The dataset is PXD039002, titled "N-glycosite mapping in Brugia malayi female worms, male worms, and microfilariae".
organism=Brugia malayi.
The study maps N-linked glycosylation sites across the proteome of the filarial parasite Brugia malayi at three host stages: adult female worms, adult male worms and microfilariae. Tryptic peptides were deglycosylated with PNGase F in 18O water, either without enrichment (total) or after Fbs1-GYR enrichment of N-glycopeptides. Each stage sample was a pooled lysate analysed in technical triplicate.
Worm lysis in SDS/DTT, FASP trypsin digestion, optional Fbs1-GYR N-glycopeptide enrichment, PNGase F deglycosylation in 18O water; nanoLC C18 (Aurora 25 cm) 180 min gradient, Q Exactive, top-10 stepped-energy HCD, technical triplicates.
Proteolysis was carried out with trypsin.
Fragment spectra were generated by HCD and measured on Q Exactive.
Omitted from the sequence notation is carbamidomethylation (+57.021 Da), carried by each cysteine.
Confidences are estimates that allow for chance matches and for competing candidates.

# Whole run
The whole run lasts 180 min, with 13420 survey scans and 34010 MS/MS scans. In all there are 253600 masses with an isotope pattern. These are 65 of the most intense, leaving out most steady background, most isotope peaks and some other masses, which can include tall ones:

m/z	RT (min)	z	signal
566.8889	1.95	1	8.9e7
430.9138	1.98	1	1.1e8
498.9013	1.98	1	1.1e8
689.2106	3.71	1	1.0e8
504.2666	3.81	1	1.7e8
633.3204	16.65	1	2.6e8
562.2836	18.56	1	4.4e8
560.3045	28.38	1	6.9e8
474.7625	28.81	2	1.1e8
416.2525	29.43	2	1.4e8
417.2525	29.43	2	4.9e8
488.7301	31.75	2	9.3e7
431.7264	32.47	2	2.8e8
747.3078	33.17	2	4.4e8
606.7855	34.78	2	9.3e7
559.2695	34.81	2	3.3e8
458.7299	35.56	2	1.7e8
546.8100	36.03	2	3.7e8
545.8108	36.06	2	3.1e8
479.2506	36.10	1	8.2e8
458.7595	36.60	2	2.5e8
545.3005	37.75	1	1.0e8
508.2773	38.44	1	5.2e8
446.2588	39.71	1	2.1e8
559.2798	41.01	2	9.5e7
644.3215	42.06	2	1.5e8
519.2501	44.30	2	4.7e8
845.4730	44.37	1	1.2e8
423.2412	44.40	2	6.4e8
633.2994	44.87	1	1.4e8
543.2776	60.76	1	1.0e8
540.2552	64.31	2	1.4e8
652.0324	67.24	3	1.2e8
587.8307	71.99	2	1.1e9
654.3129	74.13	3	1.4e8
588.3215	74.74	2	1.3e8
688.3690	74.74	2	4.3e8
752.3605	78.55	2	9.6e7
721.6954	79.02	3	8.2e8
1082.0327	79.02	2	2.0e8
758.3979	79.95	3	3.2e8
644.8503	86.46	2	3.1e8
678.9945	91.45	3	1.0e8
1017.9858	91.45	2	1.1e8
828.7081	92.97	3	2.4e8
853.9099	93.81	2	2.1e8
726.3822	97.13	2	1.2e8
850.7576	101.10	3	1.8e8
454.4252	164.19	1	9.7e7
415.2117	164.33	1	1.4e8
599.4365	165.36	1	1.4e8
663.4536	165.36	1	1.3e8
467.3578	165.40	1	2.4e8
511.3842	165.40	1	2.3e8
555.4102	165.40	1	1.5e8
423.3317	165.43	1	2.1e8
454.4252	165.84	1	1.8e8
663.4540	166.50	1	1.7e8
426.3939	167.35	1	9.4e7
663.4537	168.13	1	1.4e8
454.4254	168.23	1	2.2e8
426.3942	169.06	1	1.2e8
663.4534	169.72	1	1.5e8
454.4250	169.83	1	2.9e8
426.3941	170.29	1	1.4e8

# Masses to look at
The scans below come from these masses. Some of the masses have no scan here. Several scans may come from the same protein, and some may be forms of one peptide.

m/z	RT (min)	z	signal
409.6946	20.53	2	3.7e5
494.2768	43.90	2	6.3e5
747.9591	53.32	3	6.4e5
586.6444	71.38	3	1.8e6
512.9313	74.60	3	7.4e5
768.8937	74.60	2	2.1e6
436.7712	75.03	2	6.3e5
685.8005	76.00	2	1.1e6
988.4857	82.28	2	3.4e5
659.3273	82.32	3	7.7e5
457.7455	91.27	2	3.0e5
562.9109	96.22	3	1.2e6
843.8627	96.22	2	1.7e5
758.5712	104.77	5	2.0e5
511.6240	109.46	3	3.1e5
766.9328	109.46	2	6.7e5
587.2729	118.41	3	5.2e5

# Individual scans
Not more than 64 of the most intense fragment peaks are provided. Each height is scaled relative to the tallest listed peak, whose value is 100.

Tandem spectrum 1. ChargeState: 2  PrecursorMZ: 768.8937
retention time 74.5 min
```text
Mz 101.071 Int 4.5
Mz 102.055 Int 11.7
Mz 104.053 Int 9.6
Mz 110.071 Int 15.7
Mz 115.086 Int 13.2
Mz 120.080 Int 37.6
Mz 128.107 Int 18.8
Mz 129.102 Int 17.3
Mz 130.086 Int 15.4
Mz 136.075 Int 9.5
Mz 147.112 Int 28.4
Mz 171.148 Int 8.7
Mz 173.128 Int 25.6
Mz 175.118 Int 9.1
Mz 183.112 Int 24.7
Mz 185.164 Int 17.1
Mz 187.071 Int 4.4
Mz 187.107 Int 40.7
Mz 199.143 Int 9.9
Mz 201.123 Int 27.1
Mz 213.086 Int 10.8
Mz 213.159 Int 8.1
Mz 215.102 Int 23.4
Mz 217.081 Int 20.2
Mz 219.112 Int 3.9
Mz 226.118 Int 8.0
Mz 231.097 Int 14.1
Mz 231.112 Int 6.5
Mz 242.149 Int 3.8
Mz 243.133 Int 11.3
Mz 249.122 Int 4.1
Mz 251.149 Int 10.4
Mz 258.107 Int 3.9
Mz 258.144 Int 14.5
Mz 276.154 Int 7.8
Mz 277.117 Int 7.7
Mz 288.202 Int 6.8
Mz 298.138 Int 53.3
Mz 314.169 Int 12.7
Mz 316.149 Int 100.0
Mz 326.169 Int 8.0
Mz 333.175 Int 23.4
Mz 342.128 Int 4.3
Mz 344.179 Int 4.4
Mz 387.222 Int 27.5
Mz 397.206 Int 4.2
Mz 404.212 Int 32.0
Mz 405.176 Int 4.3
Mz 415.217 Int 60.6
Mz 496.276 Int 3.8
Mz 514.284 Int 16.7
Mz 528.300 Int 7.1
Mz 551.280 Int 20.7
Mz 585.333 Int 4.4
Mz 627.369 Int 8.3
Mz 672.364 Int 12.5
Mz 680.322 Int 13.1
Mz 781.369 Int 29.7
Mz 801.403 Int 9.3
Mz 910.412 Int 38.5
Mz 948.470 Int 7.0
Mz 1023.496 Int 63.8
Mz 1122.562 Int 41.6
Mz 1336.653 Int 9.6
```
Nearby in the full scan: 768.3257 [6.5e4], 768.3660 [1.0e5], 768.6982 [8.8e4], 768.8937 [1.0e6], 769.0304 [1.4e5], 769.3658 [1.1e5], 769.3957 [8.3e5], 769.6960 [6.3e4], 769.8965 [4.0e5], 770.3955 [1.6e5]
Peak identities:
102.055,immonium E
120.080,immonium F
129.102,y1-H2O
130.086,y1-NH3
147.112,y1
171.148,internal VV-CO
173.128,a2
183.112,b2-H2O
185.164,internal VL-CO
187.071,internal GE
187.107,internal DV-CO
199.143,internal VV
201.123,b2
213.086,internal ET-H2O
213.159,internal VL
215.102,internal DV
217.081,internal TD
219.112,internal FA
231.097,internal ET
243.133,internal LE
249.122,internal EF-CO
258.107,internal AGE
258.144,y2-H2O
276.154,y2
277.117,internal EF
298.138,b3-H2O
314.169,internal DVV
316.149,b3
326.169,internal LET-H2O
333.175,y3
344.179,internal LET
387.222,a4
397.206,b4-H2O
404.212,y4
405.176,internal EFAG
415.217,b4
496.276,b5-H2O
514.284,b5
551.280,y5
627.369,b6
680.322,y6
781.369,y7
910.412,y8
1023.496,y9
1122.562,y10
1336.653,y12
Plausible peptides:
* VTDVVLETEFAGEK, confident

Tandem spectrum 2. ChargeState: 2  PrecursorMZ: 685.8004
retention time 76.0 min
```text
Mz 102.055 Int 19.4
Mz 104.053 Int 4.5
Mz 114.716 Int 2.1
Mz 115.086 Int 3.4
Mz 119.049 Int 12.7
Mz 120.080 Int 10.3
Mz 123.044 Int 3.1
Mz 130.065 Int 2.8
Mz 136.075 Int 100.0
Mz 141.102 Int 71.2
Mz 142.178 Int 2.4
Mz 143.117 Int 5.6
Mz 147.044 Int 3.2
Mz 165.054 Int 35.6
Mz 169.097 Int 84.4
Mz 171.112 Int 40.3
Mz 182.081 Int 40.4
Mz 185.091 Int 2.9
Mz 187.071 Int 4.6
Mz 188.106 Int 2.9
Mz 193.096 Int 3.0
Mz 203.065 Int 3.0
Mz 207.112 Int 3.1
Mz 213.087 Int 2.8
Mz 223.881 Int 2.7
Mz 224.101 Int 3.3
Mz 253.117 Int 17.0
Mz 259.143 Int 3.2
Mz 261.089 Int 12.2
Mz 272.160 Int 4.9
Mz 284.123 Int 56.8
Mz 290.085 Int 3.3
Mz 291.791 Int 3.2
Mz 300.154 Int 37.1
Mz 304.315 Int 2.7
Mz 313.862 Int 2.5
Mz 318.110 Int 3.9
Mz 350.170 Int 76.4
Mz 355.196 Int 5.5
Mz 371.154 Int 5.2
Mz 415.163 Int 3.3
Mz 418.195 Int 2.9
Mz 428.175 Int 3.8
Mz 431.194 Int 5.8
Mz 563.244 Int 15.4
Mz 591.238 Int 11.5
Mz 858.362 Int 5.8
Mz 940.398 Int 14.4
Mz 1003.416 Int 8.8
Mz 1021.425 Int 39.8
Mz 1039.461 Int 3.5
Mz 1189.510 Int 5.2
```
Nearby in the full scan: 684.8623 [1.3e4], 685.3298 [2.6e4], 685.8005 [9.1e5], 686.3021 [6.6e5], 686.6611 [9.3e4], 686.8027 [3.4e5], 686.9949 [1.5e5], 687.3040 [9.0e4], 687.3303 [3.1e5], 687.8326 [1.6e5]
Peak identities:
102.055,immonium E
104.053,immonium M
136.075,immonium Y
141.102,internal PA-CO
143.117,a2
169.097,internal PA
171.112,b2
182.081,y1
187.071,internal GE
203.065,internal DS
253.117,y2
261.089,internal EM
272.160,a3
284.123,internal PAD
300.154,b3
318.110,internal GEM
350.170,y3
371.154,internal PADS
415.163,internal GEMP
428.175,internal PADSG
431.194,b4
591.238,internal PADSGY
858.362,b9
940.398,y9
1003.416,b10-H2O
1021.425,b10
1189.510,b12
Plausible peptides:
* LGEMPADSGYPAY, confident

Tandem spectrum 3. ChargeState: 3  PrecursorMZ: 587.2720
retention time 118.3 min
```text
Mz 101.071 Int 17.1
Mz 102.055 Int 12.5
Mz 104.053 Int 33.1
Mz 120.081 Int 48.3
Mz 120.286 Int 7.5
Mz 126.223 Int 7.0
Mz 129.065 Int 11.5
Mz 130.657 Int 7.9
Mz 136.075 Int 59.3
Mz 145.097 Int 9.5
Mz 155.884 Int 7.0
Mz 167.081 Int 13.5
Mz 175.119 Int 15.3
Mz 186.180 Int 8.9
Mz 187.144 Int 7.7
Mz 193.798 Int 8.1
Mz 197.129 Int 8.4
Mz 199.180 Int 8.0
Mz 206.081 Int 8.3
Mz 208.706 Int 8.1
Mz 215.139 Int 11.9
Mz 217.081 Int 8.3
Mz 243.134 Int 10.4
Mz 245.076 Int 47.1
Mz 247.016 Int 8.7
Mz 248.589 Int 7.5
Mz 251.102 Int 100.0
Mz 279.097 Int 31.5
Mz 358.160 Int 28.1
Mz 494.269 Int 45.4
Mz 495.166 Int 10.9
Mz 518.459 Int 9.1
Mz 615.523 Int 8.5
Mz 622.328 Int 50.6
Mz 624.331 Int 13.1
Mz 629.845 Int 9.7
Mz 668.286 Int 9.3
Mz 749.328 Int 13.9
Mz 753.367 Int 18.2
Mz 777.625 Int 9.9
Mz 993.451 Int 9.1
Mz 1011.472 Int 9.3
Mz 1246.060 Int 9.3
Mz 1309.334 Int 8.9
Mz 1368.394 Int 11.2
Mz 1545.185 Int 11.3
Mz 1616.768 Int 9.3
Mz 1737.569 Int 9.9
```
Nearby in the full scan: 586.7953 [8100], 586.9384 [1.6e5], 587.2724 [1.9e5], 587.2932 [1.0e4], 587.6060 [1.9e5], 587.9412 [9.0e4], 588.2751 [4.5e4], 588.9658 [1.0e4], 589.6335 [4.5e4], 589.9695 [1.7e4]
Peak identities:
101.071,immonium Q
102.055,immonium E
104.053,immonium M
120.081,immonium F
136.075,immonium Y
175.119,y1
215.139,internal EL-CO
217.081,internal DE-CO
243.134,internal EL
245.076,internal DE
251.102,a2
279.097,b2
358.160,internal DEL
494.269,y4
622.328,y5
749.328,b6
753.367,y6
Plausible peptides:
* DYDELLEQMQTAFR isolated at M+1, fairly confident

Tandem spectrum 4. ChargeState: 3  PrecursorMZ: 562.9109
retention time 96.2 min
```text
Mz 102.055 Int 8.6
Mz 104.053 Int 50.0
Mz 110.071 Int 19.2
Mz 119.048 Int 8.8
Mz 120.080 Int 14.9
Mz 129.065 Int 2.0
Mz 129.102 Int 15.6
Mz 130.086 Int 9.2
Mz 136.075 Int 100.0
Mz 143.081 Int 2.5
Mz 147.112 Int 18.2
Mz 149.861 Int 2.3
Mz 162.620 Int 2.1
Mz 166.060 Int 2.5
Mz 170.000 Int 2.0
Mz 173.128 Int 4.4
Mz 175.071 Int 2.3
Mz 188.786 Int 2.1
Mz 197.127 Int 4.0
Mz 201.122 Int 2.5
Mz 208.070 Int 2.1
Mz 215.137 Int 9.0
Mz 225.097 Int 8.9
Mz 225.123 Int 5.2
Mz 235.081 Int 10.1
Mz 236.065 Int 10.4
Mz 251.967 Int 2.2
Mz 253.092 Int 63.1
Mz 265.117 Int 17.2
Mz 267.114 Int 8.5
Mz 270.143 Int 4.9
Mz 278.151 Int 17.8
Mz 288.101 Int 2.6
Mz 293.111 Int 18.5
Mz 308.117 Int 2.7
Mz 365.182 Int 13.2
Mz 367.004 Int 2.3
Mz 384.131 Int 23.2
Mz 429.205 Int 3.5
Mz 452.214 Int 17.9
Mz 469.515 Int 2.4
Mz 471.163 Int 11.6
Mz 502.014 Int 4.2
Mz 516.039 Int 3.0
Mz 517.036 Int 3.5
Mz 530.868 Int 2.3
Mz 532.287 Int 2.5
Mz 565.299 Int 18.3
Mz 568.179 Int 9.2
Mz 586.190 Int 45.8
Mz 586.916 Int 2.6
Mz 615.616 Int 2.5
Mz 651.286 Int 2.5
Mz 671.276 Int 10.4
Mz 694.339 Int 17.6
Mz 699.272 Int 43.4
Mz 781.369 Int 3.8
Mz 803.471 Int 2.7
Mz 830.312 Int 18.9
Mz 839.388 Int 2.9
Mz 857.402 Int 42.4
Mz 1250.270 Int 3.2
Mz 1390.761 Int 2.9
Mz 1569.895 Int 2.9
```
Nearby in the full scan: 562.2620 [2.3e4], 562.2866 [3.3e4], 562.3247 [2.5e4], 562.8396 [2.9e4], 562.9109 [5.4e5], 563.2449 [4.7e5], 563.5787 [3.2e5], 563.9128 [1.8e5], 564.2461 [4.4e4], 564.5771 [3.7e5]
Peak identities:
102.055,immonium E
104.053,immonium M
110.071,immonium H
129.102,y1-H2O
130.086,y1-NH3
136.075,immonium Y
147.112,y1
173.128,internal LS-CO
175.071,internal SS
201.122,internal LS
225.097,a2
235.081,b2-H2O
253.092,b2
265.117,internal YE-CO
278.151,y2
293.111,internal YE
365.182,y3
384.131,b3
429.205,y7 2+
452.214,y4
471.163,b4
565.299,y5
568.179,b5-H2O
586.190,b5
671.276,a6
694.339,y6
699.272,b6
830.312,b7
839.388,y7-H2O
857.402,y7
Plausible peptides:
* DHMSDIMYELSSMK, confident

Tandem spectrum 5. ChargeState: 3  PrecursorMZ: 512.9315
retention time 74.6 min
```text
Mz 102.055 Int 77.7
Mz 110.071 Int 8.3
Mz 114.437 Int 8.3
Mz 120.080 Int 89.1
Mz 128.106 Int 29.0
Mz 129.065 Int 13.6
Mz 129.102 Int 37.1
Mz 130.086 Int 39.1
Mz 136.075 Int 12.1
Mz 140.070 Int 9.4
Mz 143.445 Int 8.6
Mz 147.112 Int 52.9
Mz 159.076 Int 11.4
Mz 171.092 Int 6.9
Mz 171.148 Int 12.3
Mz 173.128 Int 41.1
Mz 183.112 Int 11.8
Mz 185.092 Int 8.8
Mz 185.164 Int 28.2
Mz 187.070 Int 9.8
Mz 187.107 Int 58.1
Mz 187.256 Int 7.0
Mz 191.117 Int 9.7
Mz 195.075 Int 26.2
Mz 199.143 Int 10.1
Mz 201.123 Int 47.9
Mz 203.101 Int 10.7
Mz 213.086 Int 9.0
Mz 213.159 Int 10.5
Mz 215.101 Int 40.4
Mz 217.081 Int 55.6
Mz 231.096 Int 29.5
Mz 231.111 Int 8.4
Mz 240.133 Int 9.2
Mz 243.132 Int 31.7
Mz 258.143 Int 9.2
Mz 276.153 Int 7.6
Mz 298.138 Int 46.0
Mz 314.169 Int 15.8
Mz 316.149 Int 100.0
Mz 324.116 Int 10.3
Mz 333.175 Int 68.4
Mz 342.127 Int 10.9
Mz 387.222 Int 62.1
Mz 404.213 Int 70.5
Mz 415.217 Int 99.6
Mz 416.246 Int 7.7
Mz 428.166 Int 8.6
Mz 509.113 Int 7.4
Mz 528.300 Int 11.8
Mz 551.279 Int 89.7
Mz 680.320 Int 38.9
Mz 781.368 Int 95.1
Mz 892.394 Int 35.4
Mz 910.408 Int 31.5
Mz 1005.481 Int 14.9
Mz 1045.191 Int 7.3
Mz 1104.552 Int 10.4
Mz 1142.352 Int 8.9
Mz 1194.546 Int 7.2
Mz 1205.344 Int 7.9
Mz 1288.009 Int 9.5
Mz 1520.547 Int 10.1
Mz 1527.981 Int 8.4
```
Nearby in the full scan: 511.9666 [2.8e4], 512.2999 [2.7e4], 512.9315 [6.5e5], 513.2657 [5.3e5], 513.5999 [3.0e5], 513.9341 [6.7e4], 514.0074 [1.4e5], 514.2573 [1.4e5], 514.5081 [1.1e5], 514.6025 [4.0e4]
Same neutral mass as scan 1, at another charge and at about the same time. Shared peaks include that scan's y1, y2, y3, y4, y5, y6, y7 and y8.
Peak identities:
102.055,immonium E
120.080,immonium F
129.065,internal AG
129.102,y1-H2O
130.086,y1-NH3
147.112,y1
159.076,internal GE-CO
171.148,internal VV-CO
173.128,a2
183.112,b2-H2O
185.164,internal VL-CO
187.070,internal GE
187.107,internal DV-CO
199.143,internal VV
201.123,b2
203.101,internal ET-CO
213.086,internal ET-H2O
213.159,internal VL
215.101,internal DV
217.081,internal TD
231.096,internal ET
243.132,internal LE
258.143,y2-H2O
276.153,y2
298.138,b3-H2O
314.169,internal DVV
316.149,b3
333.175,y3
387.222,a4
404.213,y4
415.217,b4
551.279,y5
680.320,y6
781.368,y7
892.394,y8-H2O
910.408,y8
1005.481,y9-H2O
1104.552,y10-H2O
Plausible peptides:
* VTDVVLETEFAGEK, confident

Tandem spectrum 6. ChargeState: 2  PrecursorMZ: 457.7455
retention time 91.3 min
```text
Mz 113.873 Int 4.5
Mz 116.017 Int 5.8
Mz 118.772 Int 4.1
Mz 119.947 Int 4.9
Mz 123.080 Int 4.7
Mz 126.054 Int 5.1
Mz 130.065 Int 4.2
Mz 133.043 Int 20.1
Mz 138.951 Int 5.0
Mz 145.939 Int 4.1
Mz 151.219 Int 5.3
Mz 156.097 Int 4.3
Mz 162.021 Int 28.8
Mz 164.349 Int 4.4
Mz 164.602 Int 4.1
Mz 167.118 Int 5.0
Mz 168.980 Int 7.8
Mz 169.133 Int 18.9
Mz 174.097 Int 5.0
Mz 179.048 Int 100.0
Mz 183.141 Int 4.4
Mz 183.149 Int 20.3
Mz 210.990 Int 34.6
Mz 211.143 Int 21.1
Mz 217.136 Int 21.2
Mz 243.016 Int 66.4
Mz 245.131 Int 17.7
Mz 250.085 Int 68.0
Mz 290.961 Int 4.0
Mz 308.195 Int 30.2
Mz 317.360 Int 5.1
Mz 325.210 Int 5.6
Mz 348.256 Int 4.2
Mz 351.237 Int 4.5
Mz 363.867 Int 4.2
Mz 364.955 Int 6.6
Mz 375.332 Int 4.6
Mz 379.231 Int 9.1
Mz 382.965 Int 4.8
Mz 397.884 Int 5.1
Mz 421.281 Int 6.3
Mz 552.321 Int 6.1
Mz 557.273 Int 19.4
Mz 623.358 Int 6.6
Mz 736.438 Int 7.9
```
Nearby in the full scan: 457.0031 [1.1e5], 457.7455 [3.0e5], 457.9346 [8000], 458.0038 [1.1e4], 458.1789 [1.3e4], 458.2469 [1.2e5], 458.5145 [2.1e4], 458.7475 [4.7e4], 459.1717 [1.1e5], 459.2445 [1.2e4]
Peak identities:
133.043,immonium C(cam)
179.048,y1
217.136,a2
245.131,b2
250.085,y2
308.195,internal LPP
379.231,internal PPIA
421.281,internal LPPI
552.321,b5
557.273,y5
736.438,b7
Plausible peptides:
* IMLPPIAC, confident

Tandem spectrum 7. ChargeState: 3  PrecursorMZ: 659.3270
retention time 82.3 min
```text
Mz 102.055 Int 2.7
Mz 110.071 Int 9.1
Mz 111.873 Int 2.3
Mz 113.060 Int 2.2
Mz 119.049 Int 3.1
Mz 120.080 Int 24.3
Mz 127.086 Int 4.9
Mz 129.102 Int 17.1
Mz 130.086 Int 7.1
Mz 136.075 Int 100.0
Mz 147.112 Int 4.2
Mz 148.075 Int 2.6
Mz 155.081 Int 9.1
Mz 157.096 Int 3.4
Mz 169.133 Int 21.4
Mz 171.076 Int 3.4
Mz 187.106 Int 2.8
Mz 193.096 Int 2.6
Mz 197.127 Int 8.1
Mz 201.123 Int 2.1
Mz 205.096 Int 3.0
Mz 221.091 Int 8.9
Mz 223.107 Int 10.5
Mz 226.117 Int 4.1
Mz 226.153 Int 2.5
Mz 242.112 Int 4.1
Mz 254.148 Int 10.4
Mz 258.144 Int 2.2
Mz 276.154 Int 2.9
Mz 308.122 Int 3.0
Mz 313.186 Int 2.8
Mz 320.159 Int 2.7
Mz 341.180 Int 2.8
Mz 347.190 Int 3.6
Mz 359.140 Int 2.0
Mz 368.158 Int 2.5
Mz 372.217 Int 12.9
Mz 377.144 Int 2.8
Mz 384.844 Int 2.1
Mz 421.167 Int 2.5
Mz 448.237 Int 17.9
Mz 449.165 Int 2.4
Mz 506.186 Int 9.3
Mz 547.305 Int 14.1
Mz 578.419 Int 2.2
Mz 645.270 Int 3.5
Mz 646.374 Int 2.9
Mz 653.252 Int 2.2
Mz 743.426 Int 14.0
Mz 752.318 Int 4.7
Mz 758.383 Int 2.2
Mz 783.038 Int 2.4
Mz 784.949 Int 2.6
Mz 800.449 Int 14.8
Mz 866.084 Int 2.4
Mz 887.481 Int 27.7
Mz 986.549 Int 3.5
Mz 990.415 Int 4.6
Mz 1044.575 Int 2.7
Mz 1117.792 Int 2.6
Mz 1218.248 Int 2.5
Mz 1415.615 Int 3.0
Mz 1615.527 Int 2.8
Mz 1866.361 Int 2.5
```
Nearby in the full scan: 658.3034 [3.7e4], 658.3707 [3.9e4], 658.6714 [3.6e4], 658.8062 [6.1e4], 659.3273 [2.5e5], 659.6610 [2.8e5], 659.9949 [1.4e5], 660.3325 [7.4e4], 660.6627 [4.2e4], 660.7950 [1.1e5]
Peak identities:
102.055,a1
120.080,immonium F
127.086,internal GP-CO
129.102,y1-H2O
130.086,y1-NH3
136.075,immonium Y
147.112,y1
155.081,internal GP
157.096,internal GV
169.133,internal PV-CO
187.106,internal VS
193.096,internal YG-CO
197.127,internal PV
201.123,internal VT
205.096,internal GF
221.091,internal YG
242.112,internal SGP
254.148,internal GPV
258.144,y2-H2O
276.154,y2
308.122,internal SYG
320.159,internal VYG
341.180,internal VSGP
347.190,y3
368.158,internal YGF
372.217,y7 2+
448.237,y4
449.165,b4-H2O
506.186,b5-H2O
547.305,y5
646.374,y6
653.252,b6-H2O
743.426,y7
752.318,b7-H2O
800.449,y8
887.481,y9
986.549,y10
990.415,b9
Plausible peptides:
* ESSYGFVYGVSGPVVTAEK, confident

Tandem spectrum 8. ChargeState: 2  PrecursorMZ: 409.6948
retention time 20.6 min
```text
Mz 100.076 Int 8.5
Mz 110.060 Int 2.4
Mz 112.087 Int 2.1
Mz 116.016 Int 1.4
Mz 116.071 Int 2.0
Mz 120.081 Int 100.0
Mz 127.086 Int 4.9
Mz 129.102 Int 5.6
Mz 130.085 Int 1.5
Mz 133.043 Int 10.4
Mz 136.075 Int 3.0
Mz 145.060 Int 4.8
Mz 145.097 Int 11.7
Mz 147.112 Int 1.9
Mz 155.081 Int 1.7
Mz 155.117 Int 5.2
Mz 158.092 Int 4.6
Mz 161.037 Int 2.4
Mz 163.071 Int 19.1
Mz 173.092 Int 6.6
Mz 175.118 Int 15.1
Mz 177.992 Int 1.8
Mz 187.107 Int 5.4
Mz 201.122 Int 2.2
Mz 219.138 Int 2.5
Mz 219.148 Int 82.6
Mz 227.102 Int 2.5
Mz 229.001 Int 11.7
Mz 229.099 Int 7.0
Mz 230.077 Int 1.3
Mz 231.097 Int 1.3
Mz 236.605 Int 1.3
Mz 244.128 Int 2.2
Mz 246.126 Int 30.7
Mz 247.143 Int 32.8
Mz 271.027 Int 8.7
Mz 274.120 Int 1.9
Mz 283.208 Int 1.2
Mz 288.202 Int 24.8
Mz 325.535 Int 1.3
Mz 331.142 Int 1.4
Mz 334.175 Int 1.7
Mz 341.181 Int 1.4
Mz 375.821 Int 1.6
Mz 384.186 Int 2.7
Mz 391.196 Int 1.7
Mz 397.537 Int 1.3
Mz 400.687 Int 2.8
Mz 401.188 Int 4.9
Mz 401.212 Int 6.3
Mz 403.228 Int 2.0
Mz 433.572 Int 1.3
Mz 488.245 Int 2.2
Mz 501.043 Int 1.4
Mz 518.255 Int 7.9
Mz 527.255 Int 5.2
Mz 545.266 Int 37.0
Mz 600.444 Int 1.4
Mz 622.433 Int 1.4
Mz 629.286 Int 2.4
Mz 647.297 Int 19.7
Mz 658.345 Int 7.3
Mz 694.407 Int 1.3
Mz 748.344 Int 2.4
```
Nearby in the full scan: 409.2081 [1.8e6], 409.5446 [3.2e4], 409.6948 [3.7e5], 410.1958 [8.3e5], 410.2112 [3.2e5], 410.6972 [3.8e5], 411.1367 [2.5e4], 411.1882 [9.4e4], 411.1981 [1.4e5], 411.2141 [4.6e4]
Peak identities:
112.087,immonium R-NH3
133.043,a1
158.092,y1-NH3
175.118,y1
246.126,a2
274.120,b2
331.142,b3
384.186,y3-NH3
400.687,parent-H2O 2+
401.212,y3
488.245,y4
527.255,y5-H2O
545.266,y5
658.345,y6
Plausible peptides:
* CLGSPER, confident
Probable second peptide in the scan: ATEDDLR (2+), giving b2 173.092, y2 288.202, y3 403.228, y4 518.255, y5 647.297, y6 748.344

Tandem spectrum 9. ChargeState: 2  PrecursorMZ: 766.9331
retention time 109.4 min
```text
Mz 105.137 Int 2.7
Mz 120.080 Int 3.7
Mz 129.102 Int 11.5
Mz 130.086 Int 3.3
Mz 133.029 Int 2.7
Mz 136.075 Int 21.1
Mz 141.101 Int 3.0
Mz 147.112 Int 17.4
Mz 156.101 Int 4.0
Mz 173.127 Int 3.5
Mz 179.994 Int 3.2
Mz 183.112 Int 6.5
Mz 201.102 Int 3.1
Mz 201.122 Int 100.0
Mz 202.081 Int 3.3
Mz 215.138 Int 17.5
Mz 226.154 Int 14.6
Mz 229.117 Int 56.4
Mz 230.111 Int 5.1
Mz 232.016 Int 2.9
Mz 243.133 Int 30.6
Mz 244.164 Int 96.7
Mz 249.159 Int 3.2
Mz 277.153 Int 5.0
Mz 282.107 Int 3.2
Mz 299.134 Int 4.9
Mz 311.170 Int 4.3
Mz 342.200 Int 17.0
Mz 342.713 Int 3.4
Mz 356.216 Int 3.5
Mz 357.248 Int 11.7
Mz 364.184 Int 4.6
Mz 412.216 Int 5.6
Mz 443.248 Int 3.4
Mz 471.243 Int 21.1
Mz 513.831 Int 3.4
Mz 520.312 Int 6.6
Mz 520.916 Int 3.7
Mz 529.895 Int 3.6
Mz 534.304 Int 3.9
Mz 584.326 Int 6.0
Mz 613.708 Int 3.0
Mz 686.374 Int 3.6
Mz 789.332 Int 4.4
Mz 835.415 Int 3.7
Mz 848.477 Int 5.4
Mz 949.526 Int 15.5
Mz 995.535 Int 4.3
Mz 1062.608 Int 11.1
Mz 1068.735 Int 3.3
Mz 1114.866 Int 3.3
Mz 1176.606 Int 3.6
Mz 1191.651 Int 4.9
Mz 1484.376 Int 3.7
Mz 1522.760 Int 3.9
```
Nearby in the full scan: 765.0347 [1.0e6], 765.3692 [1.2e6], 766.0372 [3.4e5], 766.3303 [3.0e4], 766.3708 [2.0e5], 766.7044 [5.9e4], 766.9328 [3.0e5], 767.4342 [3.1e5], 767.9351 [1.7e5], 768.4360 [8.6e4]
Peak identities:
129.102,y1-H2O
130.086,y1-NH3
136.075,immonium Y
147.112,y1
201.122,a2
215.138,internal LT
226.154,y2-H2O
229.117,b2
230.111,internal TQ
243.133,internal LE
244.164,y2
249.159,internal IY-CO
277.153,internal IY
342.200,b3
356.216,internal ILE
357.248,y3
364.184,internal SIY
443.248,a4
471.243,b4
520.312,y4
584.326,b5
848.477,y7
949.526,y8
995.535,b9-H2O
1062.608,y9
1176.606,b10
1191.651,y10
Plausible peptides:
* DILELTQSIYIPK, confident

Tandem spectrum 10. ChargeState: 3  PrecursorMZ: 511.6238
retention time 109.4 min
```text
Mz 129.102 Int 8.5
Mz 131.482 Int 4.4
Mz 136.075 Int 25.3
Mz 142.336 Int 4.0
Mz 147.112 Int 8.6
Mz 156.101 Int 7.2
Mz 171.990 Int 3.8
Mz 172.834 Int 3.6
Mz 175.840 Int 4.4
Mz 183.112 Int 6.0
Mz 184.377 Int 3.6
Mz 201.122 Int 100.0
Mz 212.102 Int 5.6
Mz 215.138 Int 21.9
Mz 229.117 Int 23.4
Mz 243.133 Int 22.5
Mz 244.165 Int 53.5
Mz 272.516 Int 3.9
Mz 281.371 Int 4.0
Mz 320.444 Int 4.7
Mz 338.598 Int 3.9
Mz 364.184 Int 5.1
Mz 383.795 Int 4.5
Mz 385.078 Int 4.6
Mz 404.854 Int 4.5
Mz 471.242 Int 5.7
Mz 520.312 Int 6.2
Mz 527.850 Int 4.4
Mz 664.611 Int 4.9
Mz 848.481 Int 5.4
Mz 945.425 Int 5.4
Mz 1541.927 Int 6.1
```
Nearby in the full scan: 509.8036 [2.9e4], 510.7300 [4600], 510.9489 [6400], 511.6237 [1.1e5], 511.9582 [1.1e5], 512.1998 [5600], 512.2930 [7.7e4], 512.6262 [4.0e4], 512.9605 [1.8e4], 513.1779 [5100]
The same neutral mass as scan 9, in a different charge state and at about the same time. Shared peaks include scan 9's b2, b4, y1, y2, y4 and y7.
Peak identities:
129.102,y1-H2O
136.075,immonium Y
147.112,y1
201.122,a2
215.138,internal LT
229.117,b2
243.133,internal LE
244.165,y2
364.184,internal SIY
471.242,b4
520.312,y4
848.481,y7
Plausible peptides:
* DILELTQSIYIPK, confident

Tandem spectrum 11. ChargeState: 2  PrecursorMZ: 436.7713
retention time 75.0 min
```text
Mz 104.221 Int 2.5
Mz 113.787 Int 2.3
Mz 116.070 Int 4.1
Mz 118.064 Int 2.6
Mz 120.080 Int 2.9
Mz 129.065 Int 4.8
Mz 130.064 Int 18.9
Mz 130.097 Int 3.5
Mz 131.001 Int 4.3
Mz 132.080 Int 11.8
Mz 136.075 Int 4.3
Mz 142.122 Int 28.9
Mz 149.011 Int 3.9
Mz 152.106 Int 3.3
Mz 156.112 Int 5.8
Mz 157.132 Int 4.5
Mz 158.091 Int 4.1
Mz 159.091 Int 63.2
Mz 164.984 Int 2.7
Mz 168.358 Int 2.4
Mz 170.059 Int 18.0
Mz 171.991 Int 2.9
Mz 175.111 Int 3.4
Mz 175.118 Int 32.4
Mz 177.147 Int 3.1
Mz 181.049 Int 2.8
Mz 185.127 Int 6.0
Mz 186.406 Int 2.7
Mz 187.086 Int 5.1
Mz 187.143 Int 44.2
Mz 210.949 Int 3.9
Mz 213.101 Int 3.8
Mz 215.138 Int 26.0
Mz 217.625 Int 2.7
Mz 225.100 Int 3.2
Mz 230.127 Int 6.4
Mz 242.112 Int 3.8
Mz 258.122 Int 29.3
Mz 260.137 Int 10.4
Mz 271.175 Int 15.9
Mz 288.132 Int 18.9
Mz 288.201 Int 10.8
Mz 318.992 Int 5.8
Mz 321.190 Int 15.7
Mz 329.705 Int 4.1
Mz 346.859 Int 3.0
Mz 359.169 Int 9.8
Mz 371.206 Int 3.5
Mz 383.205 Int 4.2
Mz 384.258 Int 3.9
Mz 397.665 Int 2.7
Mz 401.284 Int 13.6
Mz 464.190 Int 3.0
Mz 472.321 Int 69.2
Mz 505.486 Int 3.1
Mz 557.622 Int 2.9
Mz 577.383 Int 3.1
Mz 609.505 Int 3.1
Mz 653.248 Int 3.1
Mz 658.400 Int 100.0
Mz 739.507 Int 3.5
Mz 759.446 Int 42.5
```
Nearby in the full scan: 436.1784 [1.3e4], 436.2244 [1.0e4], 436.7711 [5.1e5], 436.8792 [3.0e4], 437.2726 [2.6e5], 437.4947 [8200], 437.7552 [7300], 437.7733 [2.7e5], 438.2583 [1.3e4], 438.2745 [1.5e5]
Peak identities:
157.132,internal AI-CO
158.091,y1-NH3
159.091,immonium W
175.118,y1
185.127,internal AI
187.143,a2
215.138,b2
230.127,internal WA-CO
258.122,internal WA
260.137,internal TW-CO
271.175,y2-NH3
288.132,internal TW
288.201,y2
321.190,y5-NH3 2+
329.705,y5 2+
359.169,internal TWA
371.206,internal WAI
383.205,b3-H2O
384.258,y3-NH3
401.284,y3
472.321,y4
658.400,y5
759.446,y6
Plausible peptides:
* ITWAIIR, confident

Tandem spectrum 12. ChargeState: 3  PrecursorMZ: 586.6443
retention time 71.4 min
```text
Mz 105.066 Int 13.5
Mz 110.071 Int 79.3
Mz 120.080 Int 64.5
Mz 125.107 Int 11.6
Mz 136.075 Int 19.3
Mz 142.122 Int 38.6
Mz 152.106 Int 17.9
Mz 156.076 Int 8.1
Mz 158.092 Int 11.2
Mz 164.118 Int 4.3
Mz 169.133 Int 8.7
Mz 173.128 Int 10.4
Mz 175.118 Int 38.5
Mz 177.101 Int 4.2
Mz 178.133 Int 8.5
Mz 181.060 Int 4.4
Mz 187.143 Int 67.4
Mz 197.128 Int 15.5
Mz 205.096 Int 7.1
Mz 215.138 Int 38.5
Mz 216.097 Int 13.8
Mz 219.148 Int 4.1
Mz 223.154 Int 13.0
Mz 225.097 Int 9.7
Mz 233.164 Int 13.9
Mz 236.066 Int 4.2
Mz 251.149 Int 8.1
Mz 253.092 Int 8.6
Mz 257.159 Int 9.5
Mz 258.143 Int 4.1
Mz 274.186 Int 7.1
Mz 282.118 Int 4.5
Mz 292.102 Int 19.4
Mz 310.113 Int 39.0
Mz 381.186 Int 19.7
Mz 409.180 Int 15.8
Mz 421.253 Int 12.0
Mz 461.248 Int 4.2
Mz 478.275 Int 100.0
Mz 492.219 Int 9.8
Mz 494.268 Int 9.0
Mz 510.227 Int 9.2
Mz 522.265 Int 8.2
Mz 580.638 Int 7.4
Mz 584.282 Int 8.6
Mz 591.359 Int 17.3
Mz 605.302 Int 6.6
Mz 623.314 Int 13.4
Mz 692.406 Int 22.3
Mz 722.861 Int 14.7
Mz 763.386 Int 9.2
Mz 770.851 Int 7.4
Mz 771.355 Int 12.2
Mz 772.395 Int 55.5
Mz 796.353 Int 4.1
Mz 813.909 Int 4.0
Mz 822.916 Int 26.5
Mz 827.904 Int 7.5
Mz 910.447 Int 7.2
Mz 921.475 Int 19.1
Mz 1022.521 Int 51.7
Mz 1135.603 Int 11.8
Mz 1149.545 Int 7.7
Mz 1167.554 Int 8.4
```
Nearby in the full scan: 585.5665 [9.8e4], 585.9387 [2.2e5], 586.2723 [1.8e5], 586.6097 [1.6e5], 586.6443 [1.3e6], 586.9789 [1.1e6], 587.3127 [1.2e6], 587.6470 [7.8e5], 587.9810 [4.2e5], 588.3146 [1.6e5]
Peak identities:
110.071,immonium H
120.080,immonium F
158.092,y1-NH3
175.118,y1
177.101,internal GF-CO
187.143,a2
197.128,b2-H2O
205.096,internal GF
215.138,b2
216.097,internal TGG
223.154,internal HI-CO
225.097,internal DH-CO
251.149,internal HI
253.092,internal DH
257.159,y2-NH3
258.143,internal TVG
274.186,y2
310.113,internal GDH
409.180,internal VGDH
421.253,y3
478.275,y4
580.638,parent-H2O 3+
584.282,b12 2+
591.359,y5
605.302,b6-H2O
623.314,b6
692.406,y6
722.861,y14 2+
763.386,y15-H2O 2+
772.395,y15 2+
813.909,y16-H2O 2+
822.916,y16 2+
921.475,y9
1022.521,y10
1135.603,y11
1149.545,b12-H2O
1167.554,b12
Plausible peptides:
* LTVGDHITGGDTIGFVR, confident

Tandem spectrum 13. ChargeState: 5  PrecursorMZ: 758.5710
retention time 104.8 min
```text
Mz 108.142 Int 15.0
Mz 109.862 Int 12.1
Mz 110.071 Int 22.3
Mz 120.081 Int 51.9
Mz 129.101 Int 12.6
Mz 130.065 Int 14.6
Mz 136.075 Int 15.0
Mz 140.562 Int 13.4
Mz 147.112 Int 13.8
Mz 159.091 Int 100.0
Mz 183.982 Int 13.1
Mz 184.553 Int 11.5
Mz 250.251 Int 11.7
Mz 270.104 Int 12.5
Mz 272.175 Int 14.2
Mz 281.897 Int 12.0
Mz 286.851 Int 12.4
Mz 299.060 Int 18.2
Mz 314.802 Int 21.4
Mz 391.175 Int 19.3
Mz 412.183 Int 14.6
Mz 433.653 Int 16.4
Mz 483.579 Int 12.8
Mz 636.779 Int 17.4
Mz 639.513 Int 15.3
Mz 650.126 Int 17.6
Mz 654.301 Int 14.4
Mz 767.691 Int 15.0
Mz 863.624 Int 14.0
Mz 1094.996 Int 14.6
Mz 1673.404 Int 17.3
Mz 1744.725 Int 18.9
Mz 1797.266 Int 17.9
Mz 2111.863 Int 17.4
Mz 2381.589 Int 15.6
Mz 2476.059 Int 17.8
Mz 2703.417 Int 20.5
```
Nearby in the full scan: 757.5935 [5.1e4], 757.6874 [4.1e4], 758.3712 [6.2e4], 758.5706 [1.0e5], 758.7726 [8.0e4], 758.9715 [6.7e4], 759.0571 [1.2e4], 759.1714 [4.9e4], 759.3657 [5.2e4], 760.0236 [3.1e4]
Peak identities: none
Plausible peptides: not identified

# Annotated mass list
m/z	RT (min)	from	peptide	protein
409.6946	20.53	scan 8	CLGSPER	bma-vha-13
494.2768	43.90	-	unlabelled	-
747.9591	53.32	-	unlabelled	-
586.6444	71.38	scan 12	LTVGDHITGGDTIGFVR	bma-vha-13
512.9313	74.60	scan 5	VTDVVLETEFAGEK	bma-vha-13
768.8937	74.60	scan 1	VTDVVLETEFAGEK	bma-vha-13
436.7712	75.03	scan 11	ITWAIIR	bma-vha-13
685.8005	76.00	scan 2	LGEMPADSGYPAY	bma-vha-13
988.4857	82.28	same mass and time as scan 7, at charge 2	ESSYGFVYGVSGPVVTAEK	bma-vha-13
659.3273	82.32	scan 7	ESSYGFVYGVSGPVVTAEK	bma-vha-13
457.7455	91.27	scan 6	IMLPPIAC	bma-vha-13
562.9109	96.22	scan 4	DHMSDIMYELSSMK	bma-vha-13
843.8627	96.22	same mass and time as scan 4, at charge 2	DHMSDIMYELSSMK	bma-vha-13
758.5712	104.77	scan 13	unlabelled	-
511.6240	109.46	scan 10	DILELTQSIYIPK	bma-vha-13
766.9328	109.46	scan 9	DILELTQSIYIPK	bma-vha-13
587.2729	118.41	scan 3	DYDELLEQMQTAFR isolated at M+1	bma-vha-13

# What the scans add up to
- Scans 1, 2, 3, 4, 5, 6, 7, 8, 9, 10, 11 and 12: 10 peptides of H(+)-transporting two-sector ATPase (bma-vha-13, A0A0J9XZN0). These scans cover residues 13-31, 106-118, 139-155, 164-171, 185-198, 363-375, 392-398, 563-583 and 598-611 of its 615 residues.